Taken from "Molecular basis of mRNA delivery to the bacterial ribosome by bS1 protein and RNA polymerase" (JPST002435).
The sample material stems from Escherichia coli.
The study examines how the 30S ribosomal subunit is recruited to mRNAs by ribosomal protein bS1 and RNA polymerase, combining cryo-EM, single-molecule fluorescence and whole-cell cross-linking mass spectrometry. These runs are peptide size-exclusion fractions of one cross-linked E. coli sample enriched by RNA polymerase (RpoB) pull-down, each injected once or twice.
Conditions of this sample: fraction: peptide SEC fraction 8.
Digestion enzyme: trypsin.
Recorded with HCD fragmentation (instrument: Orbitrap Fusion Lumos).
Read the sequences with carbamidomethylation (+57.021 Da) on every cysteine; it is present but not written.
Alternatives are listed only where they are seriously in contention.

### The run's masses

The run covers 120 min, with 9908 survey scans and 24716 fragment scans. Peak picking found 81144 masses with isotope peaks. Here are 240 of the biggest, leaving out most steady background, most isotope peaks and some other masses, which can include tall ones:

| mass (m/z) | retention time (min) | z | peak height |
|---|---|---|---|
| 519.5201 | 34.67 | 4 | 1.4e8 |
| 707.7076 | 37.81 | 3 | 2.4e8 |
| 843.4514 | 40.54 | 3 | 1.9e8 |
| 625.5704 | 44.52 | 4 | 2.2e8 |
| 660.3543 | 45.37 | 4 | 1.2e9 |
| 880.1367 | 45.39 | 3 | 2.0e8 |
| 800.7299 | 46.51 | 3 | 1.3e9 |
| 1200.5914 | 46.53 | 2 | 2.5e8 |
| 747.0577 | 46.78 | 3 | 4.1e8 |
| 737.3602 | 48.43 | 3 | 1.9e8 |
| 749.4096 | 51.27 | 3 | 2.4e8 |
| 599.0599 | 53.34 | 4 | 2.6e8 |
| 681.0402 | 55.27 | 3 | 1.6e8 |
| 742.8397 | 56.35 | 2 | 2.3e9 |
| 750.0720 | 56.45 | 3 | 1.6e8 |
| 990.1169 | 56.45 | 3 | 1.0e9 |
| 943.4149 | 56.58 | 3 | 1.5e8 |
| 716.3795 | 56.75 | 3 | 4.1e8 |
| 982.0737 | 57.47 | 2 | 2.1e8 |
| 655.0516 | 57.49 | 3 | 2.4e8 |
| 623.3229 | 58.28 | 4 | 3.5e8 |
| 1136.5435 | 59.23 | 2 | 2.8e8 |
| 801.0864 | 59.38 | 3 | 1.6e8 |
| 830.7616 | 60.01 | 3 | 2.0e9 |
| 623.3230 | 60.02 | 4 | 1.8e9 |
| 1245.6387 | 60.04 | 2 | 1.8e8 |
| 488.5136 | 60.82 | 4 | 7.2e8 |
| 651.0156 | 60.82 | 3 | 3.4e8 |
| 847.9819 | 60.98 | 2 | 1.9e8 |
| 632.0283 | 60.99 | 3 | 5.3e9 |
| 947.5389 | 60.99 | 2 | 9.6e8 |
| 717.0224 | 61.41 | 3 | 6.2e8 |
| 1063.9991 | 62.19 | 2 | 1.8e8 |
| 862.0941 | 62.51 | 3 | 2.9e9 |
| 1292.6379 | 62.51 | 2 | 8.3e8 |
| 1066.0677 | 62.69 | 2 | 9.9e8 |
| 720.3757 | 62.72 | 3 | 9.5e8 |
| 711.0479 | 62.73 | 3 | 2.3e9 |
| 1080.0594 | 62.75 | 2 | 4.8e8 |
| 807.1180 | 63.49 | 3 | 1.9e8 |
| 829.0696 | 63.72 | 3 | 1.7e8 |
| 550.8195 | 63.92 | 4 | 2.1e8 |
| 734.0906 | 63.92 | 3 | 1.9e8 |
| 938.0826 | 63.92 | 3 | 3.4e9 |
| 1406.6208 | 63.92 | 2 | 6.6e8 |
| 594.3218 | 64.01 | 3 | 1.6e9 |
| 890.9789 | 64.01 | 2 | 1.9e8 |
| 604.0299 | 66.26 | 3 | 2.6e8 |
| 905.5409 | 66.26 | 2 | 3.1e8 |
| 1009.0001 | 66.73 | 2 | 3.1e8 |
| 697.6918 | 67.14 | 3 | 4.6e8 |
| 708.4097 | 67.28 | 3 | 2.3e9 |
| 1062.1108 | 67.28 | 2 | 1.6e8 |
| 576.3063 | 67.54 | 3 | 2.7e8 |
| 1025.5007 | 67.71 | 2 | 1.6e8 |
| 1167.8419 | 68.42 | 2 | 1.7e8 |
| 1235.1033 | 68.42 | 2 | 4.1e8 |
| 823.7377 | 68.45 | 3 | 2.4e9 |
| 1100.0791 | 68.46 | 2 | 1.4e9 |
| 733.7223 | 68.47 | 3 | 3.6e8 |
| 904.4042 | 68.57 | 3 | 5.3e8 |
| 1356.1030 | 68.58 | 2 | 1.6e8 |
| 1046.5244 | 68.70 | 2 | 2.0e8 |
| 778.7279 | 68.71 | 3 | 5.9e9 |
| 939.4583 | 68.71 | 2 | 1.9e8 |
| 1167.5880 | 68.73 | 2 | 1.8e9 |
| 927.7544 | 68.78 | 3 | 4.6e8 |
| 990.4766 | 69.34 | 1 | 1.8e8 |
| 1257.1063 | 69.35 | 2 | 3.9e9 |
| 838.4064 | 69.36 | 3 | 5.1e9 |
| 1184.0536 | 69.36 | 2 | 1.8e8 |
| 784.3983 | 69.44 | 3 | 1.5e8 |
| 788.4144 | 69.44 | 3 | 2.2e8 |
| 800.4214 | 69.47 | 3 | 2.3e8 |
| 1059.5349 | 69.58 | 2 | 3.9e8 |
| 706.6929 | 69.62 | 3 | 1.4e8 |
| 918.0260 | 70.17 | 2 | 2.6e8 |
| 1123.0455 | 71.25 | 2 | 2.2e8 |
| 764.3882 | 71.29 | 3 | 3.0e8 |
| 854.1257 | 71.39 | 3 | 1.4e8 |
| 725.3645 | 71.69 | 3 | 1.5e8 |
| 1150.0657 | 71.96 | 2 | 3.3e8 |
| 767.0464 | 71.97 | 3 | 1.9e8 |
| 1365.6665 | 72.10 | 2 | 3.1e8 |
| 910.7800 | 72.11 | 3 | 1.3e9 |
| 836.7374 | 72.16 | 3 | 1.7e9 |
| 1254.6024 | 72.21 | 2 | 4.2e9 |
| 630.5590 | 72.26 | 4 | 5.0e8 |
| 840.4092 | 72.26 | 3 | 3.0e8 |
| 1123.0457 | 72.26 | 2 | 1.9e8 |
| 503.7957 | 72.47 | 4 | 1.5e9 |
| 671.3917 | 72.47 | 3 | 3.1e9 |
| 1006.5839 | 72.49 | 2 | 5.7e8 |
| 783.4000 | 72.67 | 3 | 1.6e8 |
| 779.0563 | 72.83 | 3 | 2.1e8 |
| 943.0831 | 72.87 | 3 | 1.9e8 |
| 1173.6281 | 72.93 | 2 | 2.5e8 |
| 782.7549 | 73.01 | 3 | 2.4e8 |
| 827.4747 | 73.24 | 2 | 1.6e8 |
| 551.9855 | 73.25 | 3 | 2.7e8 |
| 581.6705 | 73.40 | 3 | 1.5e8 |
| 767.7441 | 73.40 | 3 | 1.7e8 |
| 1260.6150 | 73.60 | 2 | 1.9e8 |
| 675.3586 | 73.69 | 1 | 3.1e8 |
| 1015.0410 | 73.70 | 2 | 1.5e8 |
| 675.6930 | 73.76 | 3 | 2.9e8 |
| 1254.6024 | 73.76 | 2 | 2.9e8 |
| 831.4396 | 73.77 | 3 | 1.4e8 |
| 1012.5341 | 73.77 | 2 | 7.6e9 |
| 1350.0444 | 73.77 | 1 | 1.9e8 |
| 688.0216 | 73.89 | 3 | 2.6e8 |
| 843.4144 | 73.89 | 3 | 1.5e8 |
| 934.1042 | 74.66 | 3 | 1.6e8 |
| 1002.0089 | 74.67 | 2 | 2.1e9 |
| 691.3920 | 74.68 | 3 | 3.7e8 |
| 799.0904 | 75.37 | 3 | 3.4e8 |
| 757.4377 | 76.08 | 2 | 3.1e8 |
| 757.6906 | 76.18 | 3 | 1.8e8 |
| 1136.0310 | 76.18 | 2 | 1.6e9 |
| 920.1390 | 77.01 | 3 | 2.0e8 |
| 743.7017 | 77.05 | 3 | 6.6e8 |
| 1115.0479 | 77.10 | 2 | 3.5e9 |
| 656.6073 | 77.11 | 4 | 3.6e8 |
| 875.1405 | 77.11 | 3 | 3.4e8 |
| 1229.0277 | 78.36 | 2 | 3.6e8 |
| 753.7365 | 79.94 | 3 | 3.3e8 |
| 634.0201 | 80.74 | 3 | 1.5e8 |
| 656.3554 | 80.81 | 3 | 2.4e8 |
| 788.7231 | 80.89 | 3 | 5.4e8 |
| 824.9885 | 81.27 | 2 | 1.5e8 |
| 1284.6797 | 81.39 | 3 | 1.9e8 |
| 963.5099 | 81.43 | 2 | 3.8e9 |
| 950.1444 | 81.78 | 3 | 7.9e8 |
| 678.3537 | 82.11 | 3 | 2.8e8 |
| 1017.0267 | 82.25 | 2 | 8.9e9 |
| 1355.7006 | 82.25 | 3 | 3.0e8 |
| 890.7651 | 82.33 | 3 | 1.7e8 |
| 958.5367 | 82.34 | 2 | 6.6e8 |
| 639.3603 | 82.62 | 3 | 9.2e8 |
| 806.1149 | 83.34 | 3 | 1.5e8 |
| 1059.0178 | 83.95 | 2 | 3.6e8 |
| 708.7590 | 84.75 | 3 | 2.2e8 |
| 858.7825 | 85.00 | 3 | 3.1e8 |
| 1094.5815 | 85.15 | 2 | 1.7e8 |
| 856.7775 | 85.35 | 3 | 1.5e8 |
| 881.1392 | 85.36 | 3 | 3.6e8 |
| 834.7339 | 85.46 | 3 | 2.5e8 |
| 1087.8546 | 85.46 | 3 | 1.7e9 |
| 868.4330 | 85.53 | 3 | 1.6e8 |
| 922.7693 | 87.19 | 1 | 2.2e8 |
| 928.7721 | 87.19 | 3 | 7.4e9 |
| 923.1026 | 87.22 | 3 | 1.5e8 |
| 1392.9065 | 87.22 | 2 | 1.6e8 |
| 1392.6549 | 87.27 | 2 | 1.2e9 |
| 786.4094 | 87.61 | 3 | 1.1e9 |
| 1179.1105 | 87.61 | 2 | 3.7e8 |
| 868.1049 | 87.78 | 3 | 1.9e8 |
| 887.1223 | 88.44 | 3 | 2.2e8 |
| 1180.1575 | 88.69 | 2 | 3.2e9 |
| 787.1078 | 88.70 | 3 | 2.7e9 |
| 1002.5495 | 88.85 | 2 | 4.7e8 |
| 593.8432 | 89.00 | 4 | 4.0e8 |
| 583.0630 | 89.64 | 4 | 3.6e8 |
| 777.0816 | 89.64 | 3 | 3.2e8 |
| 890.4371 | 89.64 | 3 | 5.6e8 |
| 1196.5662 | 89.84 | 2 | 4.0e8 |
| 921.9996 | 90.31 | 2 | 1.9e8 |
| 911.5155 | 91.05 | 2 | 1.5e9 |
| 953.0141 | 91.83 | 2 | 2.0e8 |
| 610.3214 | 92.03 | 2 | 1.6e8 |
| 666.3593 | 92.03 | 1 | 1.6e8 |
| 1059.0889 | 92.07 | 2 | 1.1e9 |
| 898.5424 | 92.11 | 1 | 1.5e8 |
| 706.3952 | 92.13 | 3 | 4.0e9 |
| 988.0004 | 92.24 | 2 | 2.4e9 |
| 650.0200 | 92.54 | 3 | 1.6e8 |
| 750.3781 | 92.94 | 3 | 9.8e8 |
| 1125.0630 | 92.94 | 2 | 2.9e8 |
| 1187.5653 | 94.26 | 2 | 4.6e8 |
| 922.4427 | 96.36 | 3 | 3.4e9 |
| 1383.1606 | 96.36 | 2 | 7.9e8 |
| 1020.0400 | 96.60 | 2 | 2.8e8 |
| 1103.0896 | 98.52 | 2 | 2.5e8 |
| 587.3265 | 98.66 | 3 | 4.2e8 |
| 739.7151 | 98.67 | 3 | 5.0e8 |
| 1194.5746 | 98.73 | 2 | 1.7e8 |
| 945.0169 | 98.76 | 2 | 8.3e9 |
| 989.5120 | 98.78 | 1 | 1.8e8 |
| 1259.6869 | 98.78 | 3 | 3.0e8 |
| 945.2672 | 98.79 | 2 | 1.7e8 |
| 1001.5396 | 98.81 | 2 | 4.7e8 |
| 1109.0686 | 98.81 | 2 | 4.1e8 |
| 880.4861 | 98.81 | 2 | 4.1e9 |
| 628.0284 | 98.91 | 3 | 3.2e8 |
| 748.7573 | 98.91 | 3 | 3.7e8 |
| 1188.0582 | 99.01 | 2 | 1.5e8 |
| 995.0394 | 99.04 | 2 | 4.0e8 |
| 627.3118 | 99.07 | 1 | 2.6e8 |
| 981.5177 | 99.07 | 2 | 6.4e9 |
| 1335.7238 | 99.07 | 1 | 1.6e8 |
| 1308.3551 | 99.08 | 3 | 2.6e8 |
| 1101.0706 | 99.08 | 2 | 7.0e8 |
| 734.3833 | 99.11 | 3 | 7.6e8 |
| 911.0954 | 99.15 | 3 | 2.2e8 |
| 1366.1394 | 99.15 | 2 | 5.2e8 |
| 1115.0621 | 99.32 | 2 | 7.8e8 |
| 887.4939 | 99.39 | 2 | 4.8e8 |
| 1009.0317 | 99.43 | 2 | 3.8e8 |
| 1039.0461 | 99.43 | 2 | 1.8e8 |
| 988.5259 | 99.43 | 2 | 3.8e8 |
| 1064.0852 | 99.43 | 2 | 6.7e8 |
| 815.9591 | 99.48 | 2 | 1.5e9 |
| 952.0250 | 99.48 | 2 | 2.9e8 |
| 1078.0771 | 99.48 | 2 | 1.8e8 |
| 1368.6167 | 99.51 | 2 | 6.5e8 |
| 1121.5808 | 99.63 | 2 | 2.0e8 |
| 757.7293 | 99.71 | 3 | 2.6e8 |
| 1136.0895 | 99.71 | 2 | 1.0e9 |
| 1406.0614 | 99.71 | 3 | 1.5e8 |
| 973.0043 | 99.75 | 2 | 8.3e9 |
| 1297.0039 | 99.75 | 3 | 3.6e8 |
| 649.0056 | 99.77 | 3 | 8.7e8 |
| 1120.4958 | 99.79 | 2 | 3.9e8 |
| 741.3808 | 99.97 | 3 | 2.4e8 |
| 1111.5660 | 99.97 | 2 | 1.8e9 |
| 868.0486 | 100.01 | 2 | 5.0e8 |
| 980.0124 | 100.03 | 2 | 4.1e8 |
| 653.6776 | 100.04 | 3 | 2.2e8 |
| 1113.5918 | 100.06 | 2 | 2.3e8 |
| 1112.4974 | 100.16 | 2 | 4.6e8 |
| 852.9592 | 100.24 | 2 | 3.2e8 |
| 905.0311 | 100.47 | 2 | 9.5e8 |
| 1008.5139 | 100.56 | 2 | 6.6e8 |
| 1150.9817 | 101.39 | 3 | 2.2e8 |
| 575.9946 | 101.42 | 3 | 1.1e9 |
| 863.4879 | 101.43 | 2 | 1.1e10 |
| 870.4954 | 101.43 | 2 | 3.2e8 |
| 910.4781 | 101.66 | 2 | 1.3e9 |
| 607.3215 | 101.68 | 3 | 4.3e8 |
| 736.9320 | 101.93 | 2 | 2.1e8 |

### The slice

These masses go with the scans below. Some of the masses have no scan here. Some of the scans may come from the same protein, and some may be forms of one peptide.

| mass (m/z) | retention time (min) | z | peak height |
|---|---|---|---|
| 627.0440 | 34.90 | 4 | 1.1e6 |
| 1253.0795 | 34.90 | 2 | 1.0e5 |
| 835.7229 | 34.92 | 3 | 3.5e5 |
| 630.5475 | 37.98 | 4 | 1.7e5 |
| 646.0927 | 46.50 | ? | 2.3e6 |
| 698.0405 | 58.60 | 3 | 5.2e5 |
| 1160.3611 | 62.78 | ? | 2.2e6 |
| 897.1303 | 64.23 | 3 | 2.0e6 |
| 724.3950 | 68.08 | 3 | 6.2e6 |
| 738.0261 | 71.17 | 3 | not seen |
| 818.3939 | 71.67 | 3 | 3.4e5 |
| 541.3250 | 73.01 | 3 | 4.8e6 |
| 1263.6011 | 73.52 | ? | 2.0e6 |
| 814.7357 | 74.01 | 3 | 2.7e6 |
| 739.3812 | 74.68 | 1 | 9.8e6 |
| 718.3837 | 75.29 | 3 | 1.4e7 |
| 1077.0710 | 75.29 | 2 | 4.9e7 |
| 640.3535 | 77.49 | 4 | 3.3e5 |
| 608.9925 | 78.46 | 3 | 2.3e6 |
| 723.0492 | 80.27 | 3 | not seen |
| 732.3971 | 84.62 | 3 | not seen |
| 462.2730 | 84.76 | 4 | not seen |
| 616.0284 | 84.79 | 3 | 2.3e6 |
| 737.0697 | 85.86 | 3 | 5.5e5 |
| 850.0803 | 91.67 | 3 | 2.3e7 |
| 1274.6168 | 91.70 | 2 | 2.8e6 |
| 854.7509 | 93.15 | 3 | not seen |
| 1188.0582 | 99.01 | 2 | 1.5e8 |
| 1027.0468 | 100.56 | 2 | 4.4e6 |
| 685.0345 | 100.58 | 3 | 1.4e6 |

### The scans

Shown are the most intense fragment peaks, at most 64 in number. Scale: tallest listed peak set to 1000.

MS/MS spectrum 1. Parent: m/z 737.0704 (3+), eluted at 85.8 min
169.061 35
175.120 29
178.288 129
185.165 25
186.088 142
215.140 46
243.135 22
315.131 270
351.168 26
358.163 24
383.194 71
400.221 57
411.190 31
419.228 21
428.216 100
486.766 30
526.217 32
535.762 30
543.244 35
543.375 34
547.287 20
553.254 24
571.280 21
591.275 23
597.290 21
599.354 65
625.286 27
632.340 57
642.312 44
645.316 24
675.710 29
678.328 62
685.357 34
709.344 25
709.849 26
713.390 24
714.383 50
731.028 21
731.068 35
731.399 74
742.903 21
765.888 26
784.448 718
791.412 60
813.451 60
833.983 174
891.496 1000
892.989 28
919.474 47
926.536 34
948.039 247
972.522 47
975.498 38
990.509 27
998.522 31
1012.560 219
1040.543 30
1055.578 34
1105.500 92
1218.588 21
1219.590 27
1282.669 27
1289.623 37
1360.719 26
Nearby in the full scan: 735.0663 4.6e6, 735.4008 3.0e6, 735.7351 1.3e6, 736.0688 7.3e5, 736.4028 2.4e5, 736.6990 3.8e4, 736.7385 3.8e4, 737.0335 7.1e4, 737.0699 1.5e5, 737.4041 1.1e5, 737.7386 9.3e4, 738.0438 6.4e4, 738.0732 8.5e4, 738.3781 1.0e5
Best candidate: no reliable match

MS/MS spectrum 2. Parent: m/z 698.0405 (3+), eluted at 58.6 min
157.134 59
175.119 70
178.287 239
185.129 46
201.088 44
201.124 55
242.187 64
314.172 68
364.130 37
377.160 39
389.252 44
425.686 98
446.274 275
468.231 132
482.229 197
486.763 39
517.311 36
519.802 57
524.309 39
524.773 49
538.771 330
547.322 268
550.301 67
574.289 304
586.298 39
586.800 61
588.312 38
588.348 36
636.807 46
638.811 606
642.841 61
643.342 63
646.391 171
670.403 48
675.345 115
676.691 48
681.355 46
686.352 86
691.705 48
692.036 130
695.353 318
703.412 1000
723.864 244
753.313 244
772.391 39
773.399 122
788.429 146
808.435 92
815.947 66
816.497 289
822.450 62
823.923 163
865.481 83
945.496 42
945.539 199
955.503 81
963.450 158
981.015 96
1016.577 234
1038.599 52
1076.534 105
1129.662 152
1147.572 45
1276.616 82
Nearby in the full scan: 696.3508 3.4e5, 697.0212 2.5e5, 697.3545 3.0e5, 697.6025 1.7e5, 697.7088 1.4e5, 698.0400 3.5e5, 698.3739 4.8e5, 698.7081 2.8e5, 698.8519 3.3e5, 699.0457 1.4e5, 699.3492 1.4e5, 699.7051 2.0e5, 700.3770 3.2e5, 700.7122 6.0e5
Best candidate: AGQHCAQPLLAELGVTGTLR
Estimated confidence: 99%
From: Cysteine desulfurase CsdA (csdA, Q46925)
Matched peaks: 157.134 int(LA-28); 175.119 y1; 185.129 int(LA); 201.088 int(AE); 201.124 int(VT); 314.172 int(LAE); 377.160 b7(2+); 389.252 y3; 425.686 b8(2+); 446.274 y4; 482.229 b9(2+); 524.309 int(PLLAE); 538.771 b10(2+); 547.322 y5; 574.289 b11(2+); 638.811 b12(2+); 646.391 y6; 670.403 y13(2+); 686.352 b13-18(2+); 692.036 parent-18(3+); 695.353 b13(2+); 703.412 y7; 723.864 b14(2+); 753.313 b7; 773.399 b15(2+); 816.497 y8; 823.923 b16(2+); 945.539 y9; 963.450 b9; 1016.577 y10; 1076.534 b10; 1129.662 y11; 1147.572 b11; 1276.616 b12

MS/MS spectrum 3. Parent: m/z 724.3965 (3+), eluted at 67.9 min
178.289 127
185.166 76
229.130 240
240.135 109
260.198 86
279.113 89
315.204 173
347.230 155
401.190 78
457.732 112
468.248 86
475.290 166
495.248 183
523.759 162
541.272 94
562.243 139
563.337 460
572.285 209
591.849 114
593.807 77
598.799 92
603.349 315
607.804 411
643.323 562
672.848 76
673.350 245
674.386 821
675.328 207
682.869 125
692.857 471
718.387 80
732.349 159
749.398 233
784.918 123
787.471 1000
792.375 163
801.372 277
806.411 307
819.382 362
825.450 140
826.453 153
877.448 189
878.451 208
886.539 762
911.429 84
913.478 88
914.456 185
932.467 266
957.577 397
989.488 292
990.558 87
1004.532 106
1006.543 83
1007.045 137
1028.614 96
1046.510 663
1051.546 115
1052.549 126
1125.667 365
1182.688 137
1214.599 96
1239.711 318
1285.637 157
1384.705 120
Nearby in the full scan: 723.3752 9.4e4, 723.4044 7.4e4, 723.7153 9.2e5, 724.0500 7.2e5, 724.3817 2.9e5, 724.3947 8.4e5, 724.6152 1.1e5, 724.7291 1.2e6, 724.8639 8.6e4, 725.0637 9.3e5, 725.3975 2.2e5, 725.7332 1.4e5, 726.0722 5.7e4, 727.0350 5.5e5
Best candidate: HGGFYLGSIGGPAAVLAQQSIK
Estimated confidence: 99%
From: Fumarate hydratase class I, anaerobic (fumB, P14407)
Matched peaks: 240.135 int(PAA); 260.198 y2; 347.230 y3; 401.190 b8-18(2+); 457.732 b9-18(2+); 475.290 y4; 495.248 b10(2+); 523.759 b11(2+); 562.243 b5; 563.337 y11(2+); 572.285 b12(2+); 591.849 y12(2+); 598.799 b13-18(2+); 603.349 y5; 607.804 b13(2+); 643.323 b14(2+); 674.386 y6; 675.328 b6; 692.857 b15(2+); 718.387 parent-18(3+); 732.349 b7; 749.398 b16(2+); 784.918 b17(2+); 787.471 y7; 801.372 b8-18; 819.382 b8; 886.539 y8; 914.456 b9-18; 932.467 b9; 957.577 y9; 989.488 b10; 1028.614 y10; 1046.510 b11; 1125.667 y11; 1182.688 y12; 1214.599 b13; 1239.711 y13; 1285.637 b14; 1384.705 b15
Likely interfering peptide: AGLNEINLPELQAGSSIM[+15.9949]PAK, charge 3, m/z 723.72; its peaks: 315.204 y3; 806.411 y8; 825.450 b8; 877.448 y9; 1051.546 b10

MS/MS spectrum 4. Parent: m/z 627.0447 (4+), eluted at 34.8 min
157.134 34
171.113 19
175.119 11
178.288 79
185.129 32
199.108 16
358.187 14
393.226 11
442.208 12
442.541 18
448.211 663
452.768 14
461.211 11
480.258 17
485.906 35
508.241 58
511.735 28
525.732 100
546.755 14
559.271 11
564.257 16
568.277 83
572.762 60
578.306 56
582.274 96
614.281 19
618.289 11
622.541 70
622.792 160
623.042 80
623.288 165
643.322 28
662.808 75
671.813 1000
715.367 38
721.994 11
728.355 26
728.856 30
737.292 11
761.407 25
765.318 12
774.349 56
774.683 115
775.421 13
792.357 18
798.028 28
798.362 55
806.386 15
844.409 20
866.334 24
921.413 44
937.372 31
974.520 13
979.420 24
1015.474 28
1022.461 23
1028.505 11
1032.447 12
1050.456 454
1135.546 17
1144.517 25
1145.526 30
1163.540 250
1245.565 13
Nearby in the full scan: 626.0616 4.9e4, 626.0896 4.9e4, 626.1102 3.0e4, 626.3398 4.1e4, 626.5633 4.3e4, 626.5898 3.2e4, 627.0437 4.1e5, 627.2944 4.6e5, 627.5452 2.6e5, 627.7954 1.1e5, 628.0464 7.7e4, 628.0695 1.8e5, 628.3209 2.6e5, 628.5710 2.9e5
Best candidate: LASAHYYDELPTEGNEHGQAFR
Estimated confidence: 99%
From: Fumarate hydratase class I, anaerobic (fumB, P14407)
Matched peaks: 157.134 a2; 171.113 int(PT-28); 175.119 y1; 185.129 b2; 199.108 int(PT); 358.187 y6(2+); 393.226 y3; 448.211 y12(3+); 461.211 b8(2+); 480.258 b5; 485.906 y13(3+); 508.241 y9(2+); 525.732 b9(2+); 572.762 y10(2+); 578.306 y5; 582.274 b10(2+); 614.281 y11-18(2+); 622.541 parent-18(4+); 622.792 parent-17(4+); 623.042 parent-17(4+)+i; 623.288 y11(2+); 643.322 b6; 662.808 y12-18(2+); 671.813 y12(2+); 715.367 y6; 728.355 y13(2+); 728.856 y13(2+)+i; 798.028 y21(3+); 798.362 y21(3+)+i; 806.386 b7; 844.409 y7; 921.413 b8; 1015.474 y9; 1022.461 a9; 1032.447 b9-18; 1050.456 b9; 1135.546 a10; 1144.517 y10; 1145.526 b10-18; 1163.540 b10; 1245.565 y11

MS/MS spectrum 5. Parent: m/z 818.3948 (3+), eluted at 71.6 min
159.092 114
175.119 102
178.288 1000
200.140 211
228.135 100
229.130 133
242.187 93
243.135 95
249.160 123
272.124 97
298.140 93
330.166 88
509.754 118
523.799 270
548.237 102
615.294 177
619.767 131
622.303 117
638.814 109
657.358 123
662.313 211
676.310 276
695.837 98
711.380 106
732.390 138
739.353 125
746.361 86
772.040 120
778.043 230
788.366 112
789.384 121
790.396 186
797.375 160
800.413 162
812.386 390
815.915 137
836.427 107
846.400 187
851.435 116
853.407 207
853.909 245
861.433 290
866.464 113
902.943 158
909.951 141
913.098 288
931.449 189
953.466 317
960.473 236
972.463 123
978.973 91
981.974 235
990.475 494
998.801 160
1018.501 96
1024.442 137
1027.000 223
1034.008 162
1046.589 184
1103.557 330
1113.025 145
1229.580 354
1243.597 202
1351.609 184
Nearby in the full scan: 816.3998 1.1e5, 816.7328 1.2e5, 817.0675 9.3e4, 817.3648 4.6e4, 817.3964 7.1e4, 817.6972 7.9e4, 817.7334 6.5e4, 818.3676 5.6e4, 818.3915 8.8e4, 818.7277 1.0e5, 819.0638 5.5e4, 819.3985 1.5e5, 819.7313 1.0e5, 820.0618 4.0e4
Best candidate: AGE[+14.0157]EFTIDVTFPEEYHAENLK
Estimated confidence: 35%
Runners-up: another sequence or form 65%
From: Trigger factor (tig, P0A851), if the peptide is right
Matched peaks: 242.187 y2-18; 272.124 b3; 548.237 b5; 615.294 y10(2+); 711.380 y6; 739.353 y12(2+); 812.386 parent-18(3+); 846.400 y14(2+); 902.943 y15(2+); 953.466 y16(2+); 1027.000 y17(2+); 1229.580 y10

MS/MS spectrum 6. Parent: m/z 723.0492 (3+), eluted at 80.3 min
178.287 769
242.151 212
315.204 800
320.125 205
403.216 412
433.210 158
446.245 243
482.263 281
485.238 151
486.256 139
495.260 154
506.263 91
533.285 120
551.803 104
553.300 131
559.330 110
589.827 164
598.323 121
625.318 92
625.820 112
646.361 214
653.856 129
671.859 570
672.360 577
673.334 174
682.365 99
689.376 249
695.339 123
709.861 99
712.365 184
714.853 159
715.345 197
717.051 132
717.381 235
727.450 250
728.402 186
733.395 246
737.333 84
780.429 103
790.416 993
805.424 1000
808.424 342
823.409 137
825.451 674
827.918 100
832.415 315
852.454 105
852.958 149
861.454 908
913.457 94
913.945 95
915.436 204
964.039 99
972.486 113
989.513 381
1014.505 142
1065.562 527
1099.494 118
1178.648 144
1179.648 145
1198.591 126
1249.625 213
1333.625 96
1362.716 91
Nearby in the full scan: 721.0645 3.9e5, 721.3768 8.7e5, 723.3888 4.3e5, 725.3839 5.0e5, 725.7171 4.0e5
Best candidate: AGLNEINLPE[+14.0157]LQAGSSIMPAK
Estimated confidence: 90%
From: Aspartate ammonia-lyase (aspA, Q8XDS0)
Matched peaks: 242.151 b3; 315.204 y3; 446.245 y4; 482.263 int(PE[+14.0157]LQ); 485.238 b5; 486.256 y10-18(2+); 495.260 y10(2+); 551.803 y11(2+); 553.300 int(PE[+14.0157]LQA); 559.330 y5; 598.323 b6; 646.361 y6; 671.859 y13(2+); 672.360 y13(2+)+i; 695.339 b7-17; 712.365 b7; 717.051 parent-18(3+); 717.381 parent-17(3+); 728.402 y14(2+); 733.395 y7; 790.416 y8; 808.424 b8-17; 825.451 b8; 861.454 y9; 972.486 y10-17; 989.513 y10; 1065.562 b10; 1178.648 b11; 1179.648 b11+i

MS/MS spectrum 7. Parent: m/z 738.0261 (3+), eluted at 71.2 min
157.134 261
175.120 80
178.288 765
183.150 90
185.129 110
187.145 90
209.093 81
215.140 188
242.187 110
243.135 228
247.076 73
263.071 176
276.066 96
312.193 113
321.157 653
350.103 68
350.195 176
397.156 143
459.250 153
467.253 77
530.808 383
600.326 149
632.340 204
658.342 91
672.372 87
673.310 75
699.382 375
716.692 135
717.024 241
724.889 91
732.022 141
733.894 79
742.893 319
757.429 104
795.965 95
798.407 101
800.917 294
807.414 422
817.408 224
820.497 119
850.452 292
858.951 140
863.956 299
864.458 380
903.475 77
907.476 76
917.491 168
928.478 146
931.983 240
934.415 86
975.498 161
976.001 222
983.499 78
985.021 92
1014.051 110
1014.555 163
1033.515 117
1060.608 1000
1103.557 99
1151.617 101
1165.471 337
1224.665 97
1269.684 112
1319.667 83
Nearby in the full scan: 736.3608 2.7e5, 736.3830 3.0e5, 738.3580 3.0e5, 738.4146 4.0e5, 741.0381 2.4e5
Best candidate: M[+15.9949]DSYVDLLQSHGGSMIMLAK
Estimated confidence: 90%
From: Fumarate hydratase class I, anaerobic (fumB, P14407)
Matched peaks: 263.071 b2; 350.103 b3; 716.692 parent-64(3+); 717.024 parent-64(3+)+i; 732.022 parent-18(3+); 800.917 y15(2+); 850.452 y8; 907.476 y9; 931.983 y17(2+); 975.498 y18(2+); 976.001 y18(2+)+i

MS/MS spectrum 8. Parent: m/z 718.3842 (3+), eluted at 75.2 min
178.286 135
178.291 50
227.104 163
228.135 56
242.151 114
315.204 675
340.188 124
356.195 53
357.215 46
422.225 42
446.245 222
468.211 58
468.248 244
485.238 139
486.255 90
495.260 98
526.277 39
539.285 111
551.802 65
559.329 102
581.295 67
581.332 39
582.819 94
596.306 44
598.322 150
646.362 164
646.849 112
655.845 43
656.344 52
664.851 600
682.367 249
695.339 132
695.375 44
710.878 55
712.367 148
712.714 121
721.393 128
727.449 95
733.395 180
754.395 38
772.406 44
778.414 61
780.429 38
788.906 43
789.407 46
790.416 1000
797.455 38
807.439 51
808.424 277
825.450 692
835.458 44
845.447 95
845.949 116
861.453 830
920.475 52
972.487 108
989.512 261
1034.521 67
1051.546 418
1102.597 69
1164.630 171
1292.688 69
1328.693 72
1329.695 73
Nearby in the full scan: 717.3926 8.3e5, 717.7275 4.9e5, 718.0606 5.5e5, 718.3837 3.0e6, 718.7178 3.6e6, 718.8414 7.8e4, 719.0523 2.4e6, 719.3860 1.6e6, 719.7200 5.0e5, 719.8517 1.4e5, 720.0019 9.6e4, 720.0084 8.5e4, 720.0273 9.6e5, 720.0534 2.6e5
Against scan 6, the neutral mass is about 14.00 Da lighter. Recurring here: that scan's y5, y6, y7, y8, y9, y10, y10(2+) and y11(2+). Moved by the same mass, divided by the ion's charge: scan 6's b10 to 1051.546, b11 to 1164.630, y13(2+) to 664.851, y14(2+) to 721.393.
Best candidate: AGLNEINLPELQAGSSIMPAK
Estimated confidence: 99%
From: Aspartate ammonia-lyase (aspA, Q8XDS0)
Matched peaks: 227.104 int(PE); 228.135 int(LN); 242.151 b3; 315.204 y3; 340.188 int(LPE); 356.195 b4; 422.225 y9-18(2+); 446.245 y4; 468.211 b5-17; 468.248 int(PELQ); 485.238 b5; 486.255 y10-18(2+); 495.260 y10(2+); 539.285 int(PELQA); 551.802 y11(2+); 559.329 y5; 581.295 b6-17; 596.306 int(PELQAG); 598.322 b6; 646.362 y6; 655.845 y13-18(2+); 656.344 y13-17(2+); 664.851 y13(2+); 695.339 b7-17; 712.367 b7; 712.714 parent-17(3+); 721.393 y14(2+); 733.395 y7; 772.406 y8-18; 778.414 y15(2+); 790.416 y8; 797.455 a8; 807.439 b8-18; 808.424 b8-17; 825.450 b8; 861.453 y9; 972.487 y10-17; 989.512 y10; 1034.521 b10-17; 1051.546 b10; 1102.597 y11; 1164.630 b11; 1292.688 b12; 1328.693 y13; 1329.695 y13+i

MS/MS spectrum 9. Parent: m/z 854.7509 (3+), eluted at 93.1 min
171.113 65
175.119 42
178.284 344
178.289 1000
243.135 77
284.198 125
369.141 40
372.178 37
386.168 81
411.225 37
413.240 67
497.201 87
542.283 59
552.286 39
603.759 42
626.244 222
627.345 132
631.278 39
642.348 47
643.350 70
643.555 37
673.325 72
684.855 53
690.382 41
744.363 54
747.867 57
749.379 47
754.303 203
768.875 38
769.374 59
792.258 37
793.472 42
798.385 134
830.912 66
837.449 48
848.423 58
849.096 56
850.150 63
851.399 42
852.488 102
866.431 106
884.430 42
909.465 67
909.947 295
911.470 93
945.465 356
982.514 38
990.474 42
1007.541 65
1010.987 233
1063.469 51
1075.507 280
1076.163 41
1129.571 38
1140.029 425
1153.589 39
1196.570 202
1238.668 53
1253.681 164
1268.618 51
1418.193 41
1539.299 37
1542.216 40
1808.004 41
Best candidate: GLIEEMASAYEDPKE[+14.0157]VIEFYSK
Estimated confidence: 60%
Runners-up: GLIEEMASAYEDPKEVIE[+14.0157]FYSK 15%; GLIEEMASAYEDPK[+14.0157]EVIEFYSK 10%; another sequence or form 15%
From: Trigger factor (tig, P0A851)
Matched peaks for the leading candidate: 171.113 b2; 243.135 int(IE); 284.198 b3; 372.178 int(IEE); 413.240 b4; 542.283 b5; 627.345 y10(2+); 673.325 b6; 684.855 y11(2+); 744.363 b7; 749.379 y12(2+); 769.374 y6-17; 830.912 y13(2+); 866.431 y14(2+); 909.947 y15(2+); 945.465 b17(2+); 1010.987 y17(2+); 1075.507 y18(2+); 1140.029 y19(2+); 1196.570 y20(2+); 1253.681 y10

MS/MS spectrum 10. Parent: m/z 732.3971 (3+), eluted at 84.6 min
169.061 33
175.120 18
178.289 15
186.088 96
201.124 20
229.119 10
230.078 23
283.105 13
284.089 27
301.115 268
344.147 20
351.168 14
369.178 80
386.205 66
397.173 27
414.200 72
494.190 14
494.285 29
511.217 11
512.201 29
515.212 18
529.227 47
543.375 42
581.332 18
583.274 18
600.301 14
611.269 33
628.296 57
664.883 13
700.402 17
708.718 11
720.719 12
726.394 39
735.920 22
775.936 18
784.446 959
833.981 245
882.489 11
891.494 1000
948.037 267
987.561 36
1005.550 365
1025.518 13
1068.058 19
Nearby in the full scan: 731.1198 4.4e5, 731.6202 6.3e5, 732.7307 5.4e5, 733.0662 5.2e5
Best candidate: ANDIDVPAALIDSEIDVLRR
Estimated confidence: 99%
From: Trigger factor (tig, P0A851)
Matched peaks: 169.061 b2-17; 175.120 y1; 186.088 b2; 201.124 int(DI-28); 229.119 int(DI); 230.078 int(ND); 283.105 b3-18; 284.089 b3-17; 301.115 b3; 344.147 int(DID); 386.205 a4; 397.173 b4-17; 414.200 b4; 494.285 y8(2+); 511.217 b5-18; 512.201 b5-17; 529.227 b5; 543.375 y4; 581.332 int(PAALID); 600.301 a6; 611.269 b6-17; 628.296 b6; 664.883 y11(2+); 700.402 y12(2+); 708.718 y19(3+); 726.394 parent-18(3+); 735.920 y13(2+); 775.936 y14-17(2+); 784.446 y14(2+); 833.981 y15(2+); 882.489 y16-18(2+); 891.494 y16(2+); 948.037 y17(2+); 987.561 y8; 1005.550 y18(2+)

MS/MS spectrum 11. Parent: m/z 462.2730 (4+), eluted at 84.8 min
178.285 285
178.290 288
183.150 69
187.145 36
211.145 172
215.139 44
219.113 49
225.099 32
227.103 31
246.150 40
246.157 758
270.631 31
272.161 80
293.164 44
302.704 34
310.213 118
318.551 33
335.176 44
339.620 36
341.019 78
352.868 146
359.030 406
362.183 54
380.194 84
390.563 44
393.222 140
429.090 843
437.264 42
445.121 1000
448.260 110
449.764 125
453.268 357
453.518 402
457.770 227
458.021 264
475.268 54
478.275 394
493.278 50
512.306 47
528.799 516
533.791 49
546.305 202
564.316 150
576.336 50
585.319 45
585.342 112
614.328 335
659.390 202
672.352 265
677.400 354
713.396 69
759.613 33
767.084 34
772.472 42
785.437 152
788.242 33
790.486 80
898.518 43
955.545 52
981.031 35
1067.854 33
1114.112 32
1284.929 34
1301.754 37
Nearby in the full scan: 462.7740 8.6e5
Best candidate: EIHIALLTGLLSHIGMK
Estimated confidence: 99%
From: ATP-dependent RNA helicase HrpA (hrpA, P43329)
Matched peaks: 215.139 a2; 225.099 int(SH); 272.161 int(LTG); 293.164 y5(2+); 335.176 y3; 352.868 y10(3+); 362.183 b3-18; 380.194 b3; 390.563 y11(3+); 393.222 y7(2+); 437.264 b8-18(2+); 448.260 y4; 449.764 y8(2+); 457.770 parent-18(4+); 458.021 parent-17(4+); 475.268 b4-18; 478.275 y9(2+); 493.278 b4; 528.799 y10(2+); 546.305 b5-18; 564.316 b5; 576.336 y11-18(2+); 585.319 y5; 585.342 y11(2+); 659.390 b6-18; 672.352 y6; 677.400 b6; 772.472 b7-18; 785.437 y7; 790.486 b7; 898.518 y8; 955.545 y9

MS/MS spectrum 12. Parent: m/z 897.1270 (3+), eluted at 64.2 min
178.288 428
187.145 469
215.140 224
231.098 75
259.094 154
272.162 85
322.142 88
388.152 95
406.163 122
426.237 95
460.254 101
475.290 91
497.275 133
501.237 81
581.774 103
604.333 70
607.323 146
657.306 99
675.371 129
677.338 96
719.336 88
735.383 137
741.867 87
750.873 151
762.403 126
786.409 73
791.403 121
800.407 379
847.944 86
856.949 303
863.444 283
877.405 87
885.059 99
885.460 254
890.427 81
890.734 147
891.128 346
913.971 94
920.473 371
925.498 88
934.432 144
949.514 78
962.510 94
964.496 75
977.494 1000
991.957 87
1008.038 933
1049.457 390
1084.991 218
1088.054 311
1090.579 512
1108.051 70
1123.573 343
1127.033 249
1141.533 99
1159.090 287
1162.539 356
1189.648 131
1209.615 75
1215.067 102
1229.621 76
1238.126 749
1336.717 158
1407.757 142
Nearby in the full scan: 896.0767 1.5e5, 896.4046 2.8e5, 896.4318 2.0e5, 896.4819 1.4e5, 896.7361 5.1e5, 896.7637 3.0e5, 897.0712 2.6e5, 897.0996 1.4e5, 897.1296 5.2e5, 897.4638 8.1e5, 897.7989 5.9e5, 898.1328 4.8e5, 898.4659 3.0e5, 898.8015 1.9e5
Best candidate: TLGTAACPPYHIAFVIGGTSAETNLK
Estimated confidence: 99%
From: Fumarate hydratase class I, anaerobic (fumB, P14407) (or a close relative)
Matched peaks: 187.145 a2; 215.140 b2; 231.098 int(ET); 272.162 b3; 426.237 b5-18; 475.290 y4; 497.275 b6-18; 604.333 y5; 657.306 b7-18; 675.371 y6; 677.338 b13(2+); 741.867 b14-18(2+); 750.873 b14(2+); 762.403 y7; 791.403 b15-18(2+); 800.407 b15(2+); 847.944 b16-18(2+); 856.949 b16(2+); 863.444 y8; 885.460 b17(2+); 891.128 parent-18(3+); 913.971 b18(2+); 920.473 y9; 964.496 b19(2+); 977.494 y10; 1008.038 y19(2+); 1088.054 y20(2+); 1090.579 y11; 1108.051 b22(2+); 1123.573 y21(2+); 1159.090 y22(2+); 1189.648 y12; 1209.615 y23(2+); 1229.621 y24-17(2+); 1238.126 y24(2+); 1336.717 y13; 1407.757 y14

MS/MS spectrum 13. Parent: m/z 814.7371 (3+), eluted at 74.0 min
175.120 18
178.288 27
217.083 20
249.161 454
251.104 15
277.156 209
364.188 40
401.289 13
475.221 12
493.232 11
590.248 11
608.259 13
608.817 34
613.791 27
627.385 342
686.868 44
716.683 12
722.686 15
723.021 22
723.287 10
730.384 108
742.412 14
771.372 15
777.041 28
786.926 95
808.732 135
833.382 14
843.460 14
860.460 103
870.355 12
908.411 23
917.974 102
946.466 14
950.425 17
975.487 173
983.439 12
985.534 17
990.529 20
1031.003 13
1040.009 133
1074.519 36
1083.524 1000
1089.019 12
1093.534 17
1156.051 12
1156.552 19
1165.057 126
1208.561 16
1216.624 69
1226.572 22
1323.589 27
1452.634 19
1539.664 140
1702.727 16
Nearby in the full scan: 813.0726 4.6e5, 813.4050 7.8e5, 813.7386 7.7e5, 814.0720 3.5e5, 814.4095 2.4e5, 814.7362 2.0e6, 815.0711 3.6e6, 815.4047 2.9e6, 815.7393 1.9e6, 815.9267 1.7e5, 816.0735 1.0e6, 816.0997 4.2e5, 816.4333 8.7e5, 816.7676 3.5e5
Best candidate: LYSEDDFLSRPEFTDPEILR
Estimated confidence: 99%
From: ATP-dependent RNA helicase HrpA (hrpA, P43329)
Matched peaks: 175.120 y1; 217.083 int(SE); 249.161 a2; 251.104 int(YS); 277.156 b2; 364.188 b3; 401.289 y3; 475.221 b4-18; 493.232 b4; 590.248 b5-18; 608.259 b5; 608.817 y10(2+); 613.791 b10(2+); 627.385 y5; 686.868 y11(2+); 722.686 y18(3+); 723.021 y18(3+)+i; 723.287 b6; 730.384 y12(2+); 742.412 y6; 777.041 y19(3+); 786.926 y13(2+); 808.732 parent-18(3+); 843.460 y7; 860.460 y14(2+); 870.355 b7; 908.411 b15(2+); 917.974 y15(2+); 975.487 y16(2+); 983.439 b8; 990.529 y8; 1031.003 y17-18(2+); 1040.009 y17(2+); 1074.519 y18-18(2+); 1083.524 y18(2+); 1156.051 y19-18(2+); 1156.552 y19-17(2+); 1165.057 y19(2+); 1208.561 b10-18; 1216.624 y10; 1226.572 b10

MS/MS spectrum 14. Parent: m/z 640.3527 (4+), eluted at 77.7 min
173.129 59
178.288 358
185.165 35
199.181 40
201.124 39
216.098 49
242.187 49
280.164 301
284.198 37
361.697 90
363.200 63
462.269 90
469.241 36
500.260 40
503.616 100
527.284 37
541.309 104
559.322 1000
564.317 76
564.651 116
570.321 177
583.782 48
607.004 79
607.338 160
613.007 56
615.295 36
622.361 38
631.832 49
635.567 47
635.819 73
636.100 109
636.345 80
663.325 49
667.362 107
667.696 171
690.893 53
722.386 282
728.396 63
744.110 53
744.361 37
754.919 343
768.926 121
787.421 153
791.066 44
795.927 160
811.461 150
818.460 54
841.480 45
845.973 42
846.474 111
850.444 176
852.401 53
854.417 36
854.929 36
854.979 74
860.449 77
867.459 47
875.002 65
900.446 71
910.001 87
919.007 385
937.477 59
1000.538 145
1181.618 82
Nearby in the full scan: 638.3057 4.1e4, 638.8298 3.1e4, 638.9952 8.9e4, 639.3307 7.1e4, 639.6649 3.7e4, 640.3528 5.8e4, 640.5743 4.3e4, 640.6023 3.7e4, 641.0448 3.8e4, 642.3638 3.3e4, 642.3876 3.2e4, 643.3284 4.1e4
Best candidate: VDLNRPMKEILAQLSQYPVSTR
Estimated confidence: 90%
From: Fumarate hydratase class I, anaerobic (fumB, P14407) (or a close relative)
Matched peaks: 173.129 int(LS-28); 201.124 int(LS); 216.098 int(SQ); 280.164 y5(2+); 361.697 y6(2+); 363.200 y3; 462.269 y4; 469.241 y8(2+); 503.616 b13(3+); 541.309 b14(3+); 559.322 y5; 570.321 b15(3+); 613.007 b16(3+); 636.100 parent-17(4+); 636.345 parent-17(4+)+i; 667.362 b17(3+); 667.696 b17(3+)+i; 690.893 b12(2+); 722.386 y6; 754.919 b13(2+); 811.461 b14(2+); 845.973 b15-18(2+); 850.444 y7; 854.979 b15(2+); 910.001 b16-18(2+); 919.007 b16(2+); 937.477 y8; 1000.538 b17(2+)

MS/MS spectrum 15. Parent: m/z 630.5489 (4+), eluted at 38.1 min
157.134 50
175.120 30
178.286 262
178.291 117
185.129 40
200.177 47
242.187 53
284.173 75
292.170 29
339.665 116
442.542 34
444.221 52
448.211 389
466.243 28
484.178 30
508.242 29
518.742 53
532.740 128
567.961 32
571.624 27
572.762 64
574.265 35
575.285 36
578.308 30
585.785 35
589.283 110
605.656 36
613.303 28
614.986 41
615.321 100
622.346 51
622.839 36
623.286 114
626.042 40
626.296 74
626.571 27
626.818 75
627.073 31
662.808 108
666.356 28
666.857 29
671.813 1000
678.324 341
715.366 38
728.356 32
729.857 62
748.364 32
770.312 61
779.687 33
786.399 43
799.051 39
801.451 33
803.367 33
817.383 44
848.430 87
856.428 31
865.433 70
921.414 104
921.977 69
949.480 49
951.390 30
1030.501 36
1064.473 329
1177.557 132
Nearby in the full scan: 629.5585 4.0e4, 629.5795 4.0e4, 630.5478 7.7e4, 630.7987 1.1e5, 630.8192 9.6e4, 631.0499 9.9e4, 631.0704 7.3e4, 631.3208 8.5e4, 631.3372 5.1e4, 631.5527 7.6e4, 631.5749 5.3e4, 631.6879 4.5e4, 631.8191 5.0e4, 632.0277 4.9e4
Against scan 4, the neutral mass is about 14.02 Da heavier. The peaks in common include that scan's y5, y6, y9(2+), y10(2+), y11(2+), y12(2+), y12(3+) and y13(2+). Shifted by that mass, divided by the ion's charge: scan 4's b9 to 1064.473, b9(2+) to 532.740, b10 to 1177.557, b10(2+) to 589.283.
Best candidate: LASAHYYDE[+14.0157]LPTEGNEHGQAFR
Estimated confidence: 85%
Runners-up: another sequence or form 15%
From: Fumarate hydratase class I, anaerobic (fumB, P14407)
Matched peaks: 157.134 a2; 175.120 y1; 185.129 b2; 448.211 y12(3+); 508.242 y9(2+); 532.740 b9(2+); 572.762 y10(2+); 578.308 y5; 589.283 b10(2+); 623.286 y11(2+); 626.042 parent-18(4+); 626.296 parent-18(4+)+i; 662.808 y12-18(2+); 671.813 y12(2+); 715.366 y6; 728.356 y13(2+); 921.414 b8; 1064.473 b9; 1177.557 b10

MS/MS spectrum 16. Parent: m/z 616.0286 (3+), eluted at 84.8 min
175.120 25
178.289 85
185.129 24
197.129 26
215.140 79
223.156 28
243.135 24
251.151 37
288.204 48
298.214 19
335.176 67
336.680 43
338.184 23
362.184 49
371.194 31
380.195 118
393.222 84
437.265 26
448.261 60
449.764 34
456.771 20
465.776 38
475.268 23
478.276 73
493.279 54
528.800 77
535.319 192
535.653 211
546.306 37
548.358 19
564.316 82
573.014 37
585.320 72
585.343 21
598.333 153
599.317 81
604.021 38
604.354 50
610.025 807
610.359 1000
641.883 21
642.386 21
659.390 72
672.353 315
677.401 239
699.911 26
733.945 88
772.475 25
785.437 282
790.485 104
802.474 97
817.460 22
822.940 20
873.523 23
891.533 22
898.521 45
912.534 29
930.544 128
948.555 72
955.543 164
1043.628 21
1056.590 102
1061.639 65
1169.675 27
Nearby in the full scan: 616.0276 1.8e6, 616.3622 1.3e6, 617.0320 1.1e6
The same neutral mass as scan 11, at another charge and at about the same time. The peaks in common include that scan's y7, y7(2+), y8, y8(2+), y9, y9(2+), y10(2+) and y11(2+).
Best candidate: EIHIALLTGLLSHIGMK
Estimated confidence: 99%
From: ATP-dependent RNA helicase HrpA (hrpA, P43329)
Matched peaks: 185.129 int(IA); 215.140 a2; 223.156 int(IH-28); 243.135 b2; 251.151 int(IH); 298.214 int(IAL); 335.176 y3; 336.680 y6(2+); 338.184 int(LSH); 362.184 b3-18; 380.195 b3; 393.222 y7(2+); 437.265 b8-18(2+); 448.261 y4; 449.764 y8(2+); 465.776 b9-18(2+); 475.268 b4-18; 478.276 y9(2+); 493.279 b4; 528.800 y10(2+); 535.319 y15(3+); 535.653 y15(3+)+i; 546.306 b5-18; 564.316 b5; 573.014 y16(3+); 585.320 y5; 585.343 y11(2+); 610.025 parent-18(3+); 610.359 parent-18(3+)+i; 641.883 y12(2+); 642.386 y12(2+)+i; 659.390 b6-18; 672.353 y6; 677.401 b6; 699.911 b13(2+); 733.945 y14(2+); 772.475 b7-18; 785.437 y7; 790.485 b7; 802.474 y15(2+); 873.523 b8-18; 891.533 b8; 898.521 y8; 930.544 b9-18; 948.555 b9; 955.543 y9; 1043.628 b10-18; 1056.590 y10; 1061.639 b10; 1169.675 y11

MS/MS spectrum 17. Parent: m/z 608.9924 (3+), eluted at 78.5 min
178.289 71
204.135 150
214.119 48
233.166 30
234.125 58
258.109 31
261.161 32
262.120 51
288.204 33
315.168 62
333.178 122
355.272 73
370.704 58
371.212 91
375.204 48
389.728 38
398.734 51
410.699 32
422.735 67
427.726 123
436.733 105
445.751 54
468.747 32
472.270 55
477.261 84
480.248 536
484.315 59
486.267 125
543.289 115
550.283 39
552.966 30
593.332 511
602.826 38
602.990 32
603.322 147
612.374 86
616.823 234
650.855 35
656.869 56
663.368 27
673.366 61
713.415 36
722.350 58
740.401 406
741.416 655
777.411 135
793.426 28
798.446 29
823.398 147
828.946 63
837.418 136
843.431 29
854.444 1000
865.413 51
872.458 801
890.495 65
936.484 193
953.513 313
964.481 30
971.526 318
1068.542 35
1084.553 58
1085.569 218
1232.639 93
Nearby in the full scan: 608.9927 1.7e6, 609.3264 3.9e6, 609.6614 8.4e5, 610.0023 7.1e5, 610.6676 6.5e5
Best candidate: KLLEQEMVNFLFEGK
Estimated confidence: 99%
From: Probable Fe(2+)-trafficking protein (yggX, P0A8P4)
Matched peaks: 204.135 y2; 214.119 int(VN); 233.166 int(FL-28); 234.125 int(NF-28); 258.109 int(EQ); 261.161 int(FL); 262.120 int(NF); 315.168 y3-18; 333.178 y3; 355.272 b3; 370.704 y6(2+); 371.212 b6(2+); 375.204 int(NFL); 427.726 y7(2+); 436.733 b7(2+); 468.747 y8-17(2+); 477.261 y8(2+); 480.248 y4; 484.315 b4; 486.267 b8(2+); 543.289 b9(2+); 593.332 y5; 602.990 parent-18(3+); 603.322 parent-17(3+); 612.374 b5; 616.823 b10(2+); 673.366 b11(2+); 740.401 y6; 741.416 b6; 837.418 y7-17; 854.444 y7; 872.458 b7; 936.484 y8-17; 953.513 y8; 971.526 b8; 1068.542 b9-17; 1084.553 y9; 1085.569 b9; 1232.639 b10
Likely interfering peptide: HALPMINILTFDGDIR, charge 3, m/z 609.33; its peaks: 288.204 y2; 550.283 b5; 663.368 b6; 722.350 y6; 777.411 b7; 823.398 y7; 890.495 b8

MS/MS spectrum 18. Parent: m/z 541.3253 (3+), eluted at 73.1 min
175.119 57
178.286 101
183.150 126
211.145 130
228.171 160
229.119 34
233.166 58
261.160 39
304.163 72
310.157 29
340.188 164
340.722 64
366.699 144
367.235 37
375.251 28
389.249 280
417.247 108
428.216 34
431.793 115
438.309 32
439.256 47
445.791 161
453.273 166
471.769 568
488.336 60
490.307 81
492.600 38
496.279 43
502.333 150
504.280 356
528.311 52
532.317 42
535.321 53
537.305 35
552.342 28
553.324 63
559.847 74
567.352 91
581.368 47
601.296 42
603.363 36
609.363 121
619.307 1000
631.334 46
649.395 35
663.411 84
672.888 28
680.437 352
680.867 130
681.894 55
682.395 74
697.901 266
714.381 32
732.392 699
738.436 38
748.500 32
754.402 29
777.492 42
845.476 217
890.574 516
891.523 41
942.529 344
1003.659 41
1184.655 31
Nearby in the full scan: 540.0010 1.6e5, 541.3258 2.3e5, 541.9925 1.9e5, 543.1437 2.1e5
Best candidate: VKPLELPLLDSLER
Estimated confidence: 99%
From: ATP-dependent RNA helicase HrpA (hrpA, P43329)
Matched peaks: 175.119 y1; 211.145 b2-17; 228.171 b2; 229.119 int(LD); 304.163 y2; 310.157 y5(2+); 340.188 int(PLE); 340.722 b6(2+); 366.699 y6(2+); 389.249 b7(2+); 417.247 y3; 438.309 b4; 439.256 int(PLLD); 445.791 b8(2+); 453.273 int(PLEL); 471.769 y8(2+); 502.333 b9(2+); 504.280 y4; 528.311 y9(2+); 535.321 parent-18(3+); 559.847 b10(2+); 567.352 b5; 601.296 y5-18; 603.363 b11(2+); 619.307 y5; 663.411 b6-17; 680.437 b6; 697.901 y12(2+); 714.381 y6-18; 732.392 y6; 777.492 b7; 845.476 y7; 890.574 b8; 942.529 y8; 1003.659 b9; 1184.655 y10

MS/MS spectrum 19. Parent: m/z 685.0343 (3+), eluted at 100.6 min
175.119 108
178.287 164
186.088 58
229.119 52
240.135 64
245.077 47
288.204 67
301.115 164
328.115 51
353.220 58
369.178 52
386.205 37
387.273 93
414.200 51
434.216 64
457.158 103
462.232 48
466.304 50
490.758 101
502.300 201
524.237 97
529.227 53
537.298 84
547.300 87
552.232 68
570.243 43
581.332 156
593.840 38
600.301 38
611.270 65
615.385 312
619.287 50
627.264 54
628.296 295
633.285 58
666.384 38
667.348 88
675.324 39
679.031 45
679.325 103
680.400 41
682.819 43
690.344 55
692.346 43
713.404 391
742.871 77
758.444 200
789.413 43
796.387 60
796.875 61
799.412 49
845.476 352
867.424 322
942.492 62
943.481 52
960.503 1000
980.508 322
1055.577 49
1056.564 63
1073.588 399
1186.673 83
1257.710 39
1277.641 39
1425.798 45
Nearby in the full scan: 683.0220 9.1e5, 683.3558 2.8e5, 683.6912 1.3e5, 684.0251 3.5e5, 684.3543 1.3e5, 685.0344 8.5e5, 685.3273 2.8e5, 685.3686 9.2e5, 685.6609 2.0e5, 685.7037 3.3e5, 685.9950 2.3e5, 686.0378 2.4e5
Relative to scan 10, this peptide measures about 142.09 Da lighter. The peaks in common include scan 10's b2, b3, b4, b5, b6 and y1. Moved by the same mass, divided by the ion's charge: scan 10's y8 to 845.476 (y7 here), y11(2+) to 593.840 (y10(2+) here), y14(2+) to 713.404 (y13(2+) here).
Best candidate: ANDIDVPAALIDSE[+14.0157]IDVLR
Estimated confidence: 90%
From: Trigger factor (tig, P0A851)
Matched peaks: 175.119 y1; 186.088 b2; 229.119 int(DI); 240.135 int(PAA); 288.204 y2; 301.115 b3; 353.220 int(PAAL); 386.205 a4; 387.273 y3; 414.200 b4; 466.304 int(PAALI); 502.300 y4; 529.227 b5; 537.298 y9(2+); 581.332 int(PAALID); 593.840 y10(2+); 600.301 a6; 611.270 b6-17; 615.385 y5; 628.296 b6; 679.031 parent-18(3+); 713.404 y13(2+); 758.444 y6; 796.387 b8; 845.476 y7; 867.424 b9; 942.492 y8-18; 943.481 y8-17; 960.503 y8; 980.508 b10; 1055.577 y9-18; 1056.564 y9-17; 1073.588 y9; 1186.673 y10; 1257.710 y11; 1277.641 b13-18; 1425.798 y13

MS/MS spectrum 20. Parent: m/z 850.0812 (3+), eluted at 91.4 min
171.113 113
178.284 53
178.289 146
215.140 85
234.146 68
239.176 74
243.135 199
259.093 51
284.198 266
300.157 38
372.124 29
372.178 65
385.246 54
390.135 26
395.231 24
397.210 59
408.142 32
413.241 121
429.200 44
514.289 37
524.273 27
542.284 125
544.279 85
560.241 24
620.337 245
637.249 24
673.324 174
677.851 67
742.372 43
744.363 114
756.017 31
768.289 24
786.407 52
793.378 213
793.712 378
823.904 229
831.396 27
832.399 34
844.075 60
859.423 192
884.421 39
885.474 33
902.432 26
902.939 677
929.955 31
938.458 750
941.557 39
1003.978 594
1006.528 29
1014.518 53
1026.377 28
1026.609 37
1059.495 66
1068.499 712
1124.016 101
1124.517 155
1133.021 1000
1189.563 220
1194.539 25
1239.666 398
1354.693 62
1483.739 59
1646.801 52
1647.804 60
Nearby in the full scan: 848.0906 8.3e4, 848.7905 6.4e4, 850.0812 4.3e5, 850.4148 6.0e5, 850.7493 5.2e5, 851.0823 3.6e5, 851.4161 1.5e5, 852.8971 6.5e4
Best candidate: GLIEEMASAYEDPKEVIEFYSK
Estimated confidence: 99%
From: Trigger factor (tig, P0A851)
Matched peaks: 171.113 b2; 215.140 int(IE-28); 234.146 y2; 243.135 int(IE); 259.093 int(EE); 284.198 b3; 372.124 int(EEM-18); 372.178 int(IEE); 385.246 a4; 390.135 int(EEM); 395.231 b4-18; 397.210 y3; 408.142 int(YED); 413.241 b4; 514.289 a5; 524.273 b5-18; 542.284 b5; 544.279 y4; 620.337 y10(2+); 673.324 b6; 677.851 y11(2+); 742.372 y12(2+); 744.363 b7; 786.407 y6; 793.378 y20(3+); 793.712 y20(3+)+i; 823.904 y13(2+); 831.396 b8; 844.075 parent-18(3+); 859.423 y14(2+); 884.421 b9-18; 885.474 y7; 902.432 b9; 902.939 y15(2+); 929.955 b17-17(2+); 938.458 b17(2+); 1003.978 y17(2+); 1014.518 y8; 1059.495 y18-18(2+); 1068.499 y18(2+); 1124.016 y19-18(2+); 1124.517 y19-17(2+); 1133.021 y19(2+); 1189.563 y20(2+); 1194.539 b11; 1239.666 y10; 1354.693 y11; 1483.739 y12; 1646.801 y13; 1647.804 y13+i

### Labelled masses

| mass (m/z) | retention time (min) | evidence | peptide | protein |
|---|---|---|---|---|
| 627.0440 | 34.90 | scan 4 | LASAHYYDELPTEGNEHGQAFR | fumB |
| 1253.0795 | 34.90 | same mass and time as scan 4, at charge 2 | LASAHYYDELPTEGNEHGQAFR | fumB |
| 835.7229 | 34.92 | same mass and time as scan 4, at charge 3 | LASAHYYDELPTEGNEHGQAFR | fumB |
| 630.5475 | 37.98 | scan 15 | LASAHYYDE[+14.0157]LPTEGNEHGQAFR | fumB |
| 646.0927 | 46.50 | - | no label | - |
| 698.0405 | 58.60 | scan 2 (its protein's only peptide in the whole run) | AGQHCAQPLLAELGVTGTLR | csdA (rests on one peptide) |
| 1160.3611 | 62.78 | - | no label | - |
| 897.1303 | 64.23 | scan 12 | TLGTAACPPYHIAFVIGGTSAETNLK | fumB (or a close relative) |
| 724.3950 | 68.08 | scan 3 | HGGFYLGSIGGPAAVLAQQSIK | fumB |
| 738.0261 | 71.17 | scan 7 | M[+15.9949]DSYVDLLQSHGGSMIMLAK | fumB |
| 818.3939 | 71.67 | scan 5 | AGE[+14.0157]EFTIDVTFPEEYHAENLK (only a guess) | tig, if the peptide is right |
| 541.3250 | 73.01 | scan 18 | VKPLELPLLDSLER | hrpA |
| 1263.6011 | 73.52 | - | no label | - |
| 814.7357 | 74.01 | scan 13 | LYSEDDFLSRPEFTDPEILR | hrpA |
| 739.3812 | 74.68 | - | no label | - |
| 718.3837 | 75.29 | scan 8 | AGLNEINLPELQAGSSIMPAK | aspA |
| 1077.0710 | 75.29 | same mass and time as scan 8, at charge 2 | AGLNEINLPELQAGSSIMPAK | aspA |
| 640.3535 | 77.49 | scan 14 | VDLNRPMKEILAQLSQYPVSTR | fumB (or a close relative) |
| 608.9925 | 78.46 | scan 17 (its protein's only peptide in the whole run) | KLLEQEMVNFLFEGK | yggX (rests on one peptide) |
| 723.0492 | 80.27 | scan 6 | AGLNEINLPE[+14.0157]LQAGSSIMPAK | aspA |
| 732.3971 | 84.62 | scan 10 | ANDIDVPAALIDSEIDVLRR | tig |
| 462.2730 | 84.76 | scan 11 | EIHIALLTGLLSHIGMK | hrpA |
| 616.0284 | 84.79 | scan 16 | EIHIALLTGLLSHIGMK | hrpA |
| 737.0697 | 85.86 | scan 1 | no label | - |
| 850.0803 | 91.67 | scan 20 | GLIEEMASAYEDPKEVIEFYSK | tig |
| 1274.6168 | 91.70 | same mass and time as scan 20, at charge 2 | GLIEEMASAYEDPKEVIEFYSK | tig |
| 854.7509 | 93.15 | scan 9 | GLIEEMASAYEDPKE[+14.0157]VIEFYSK (site uncertain) | tig |
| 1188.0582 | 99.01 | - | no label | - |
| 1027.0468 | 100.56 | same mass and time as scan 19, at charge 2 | ANDIDVPAALIDSE[+14.0157]IDVLR | tig |
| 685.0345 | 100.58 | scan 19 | ANDIDVPAALIDSE[+14.0157]IDVLR | tig |

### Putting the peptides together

- Scans 3, 4, 7, 12, 14 and 15: 5 peptides of Fumarate hydratase class I, anaerobic (fumB, P14407). These scans cover residues 218-243, 247-268, 361-382, 444-463 and 477-498 of its 548 residues. 2 of the peptides could also come from a close relative.
- Scans 9, 10, 19 and 20: 3 peptides of Trigger factor (tig, P0A851). These scans cover residues 297-316 and 369-390 of its 432 residues. Scan 5 may belong here too.
- Scans 11, 13, 16 and 18: 3 peptides of ATP-dependent RNA helicase HrpA (hrpA, P43329). These scans cover residues 411-430, 621-637 and 932-945 of its 1300 residues.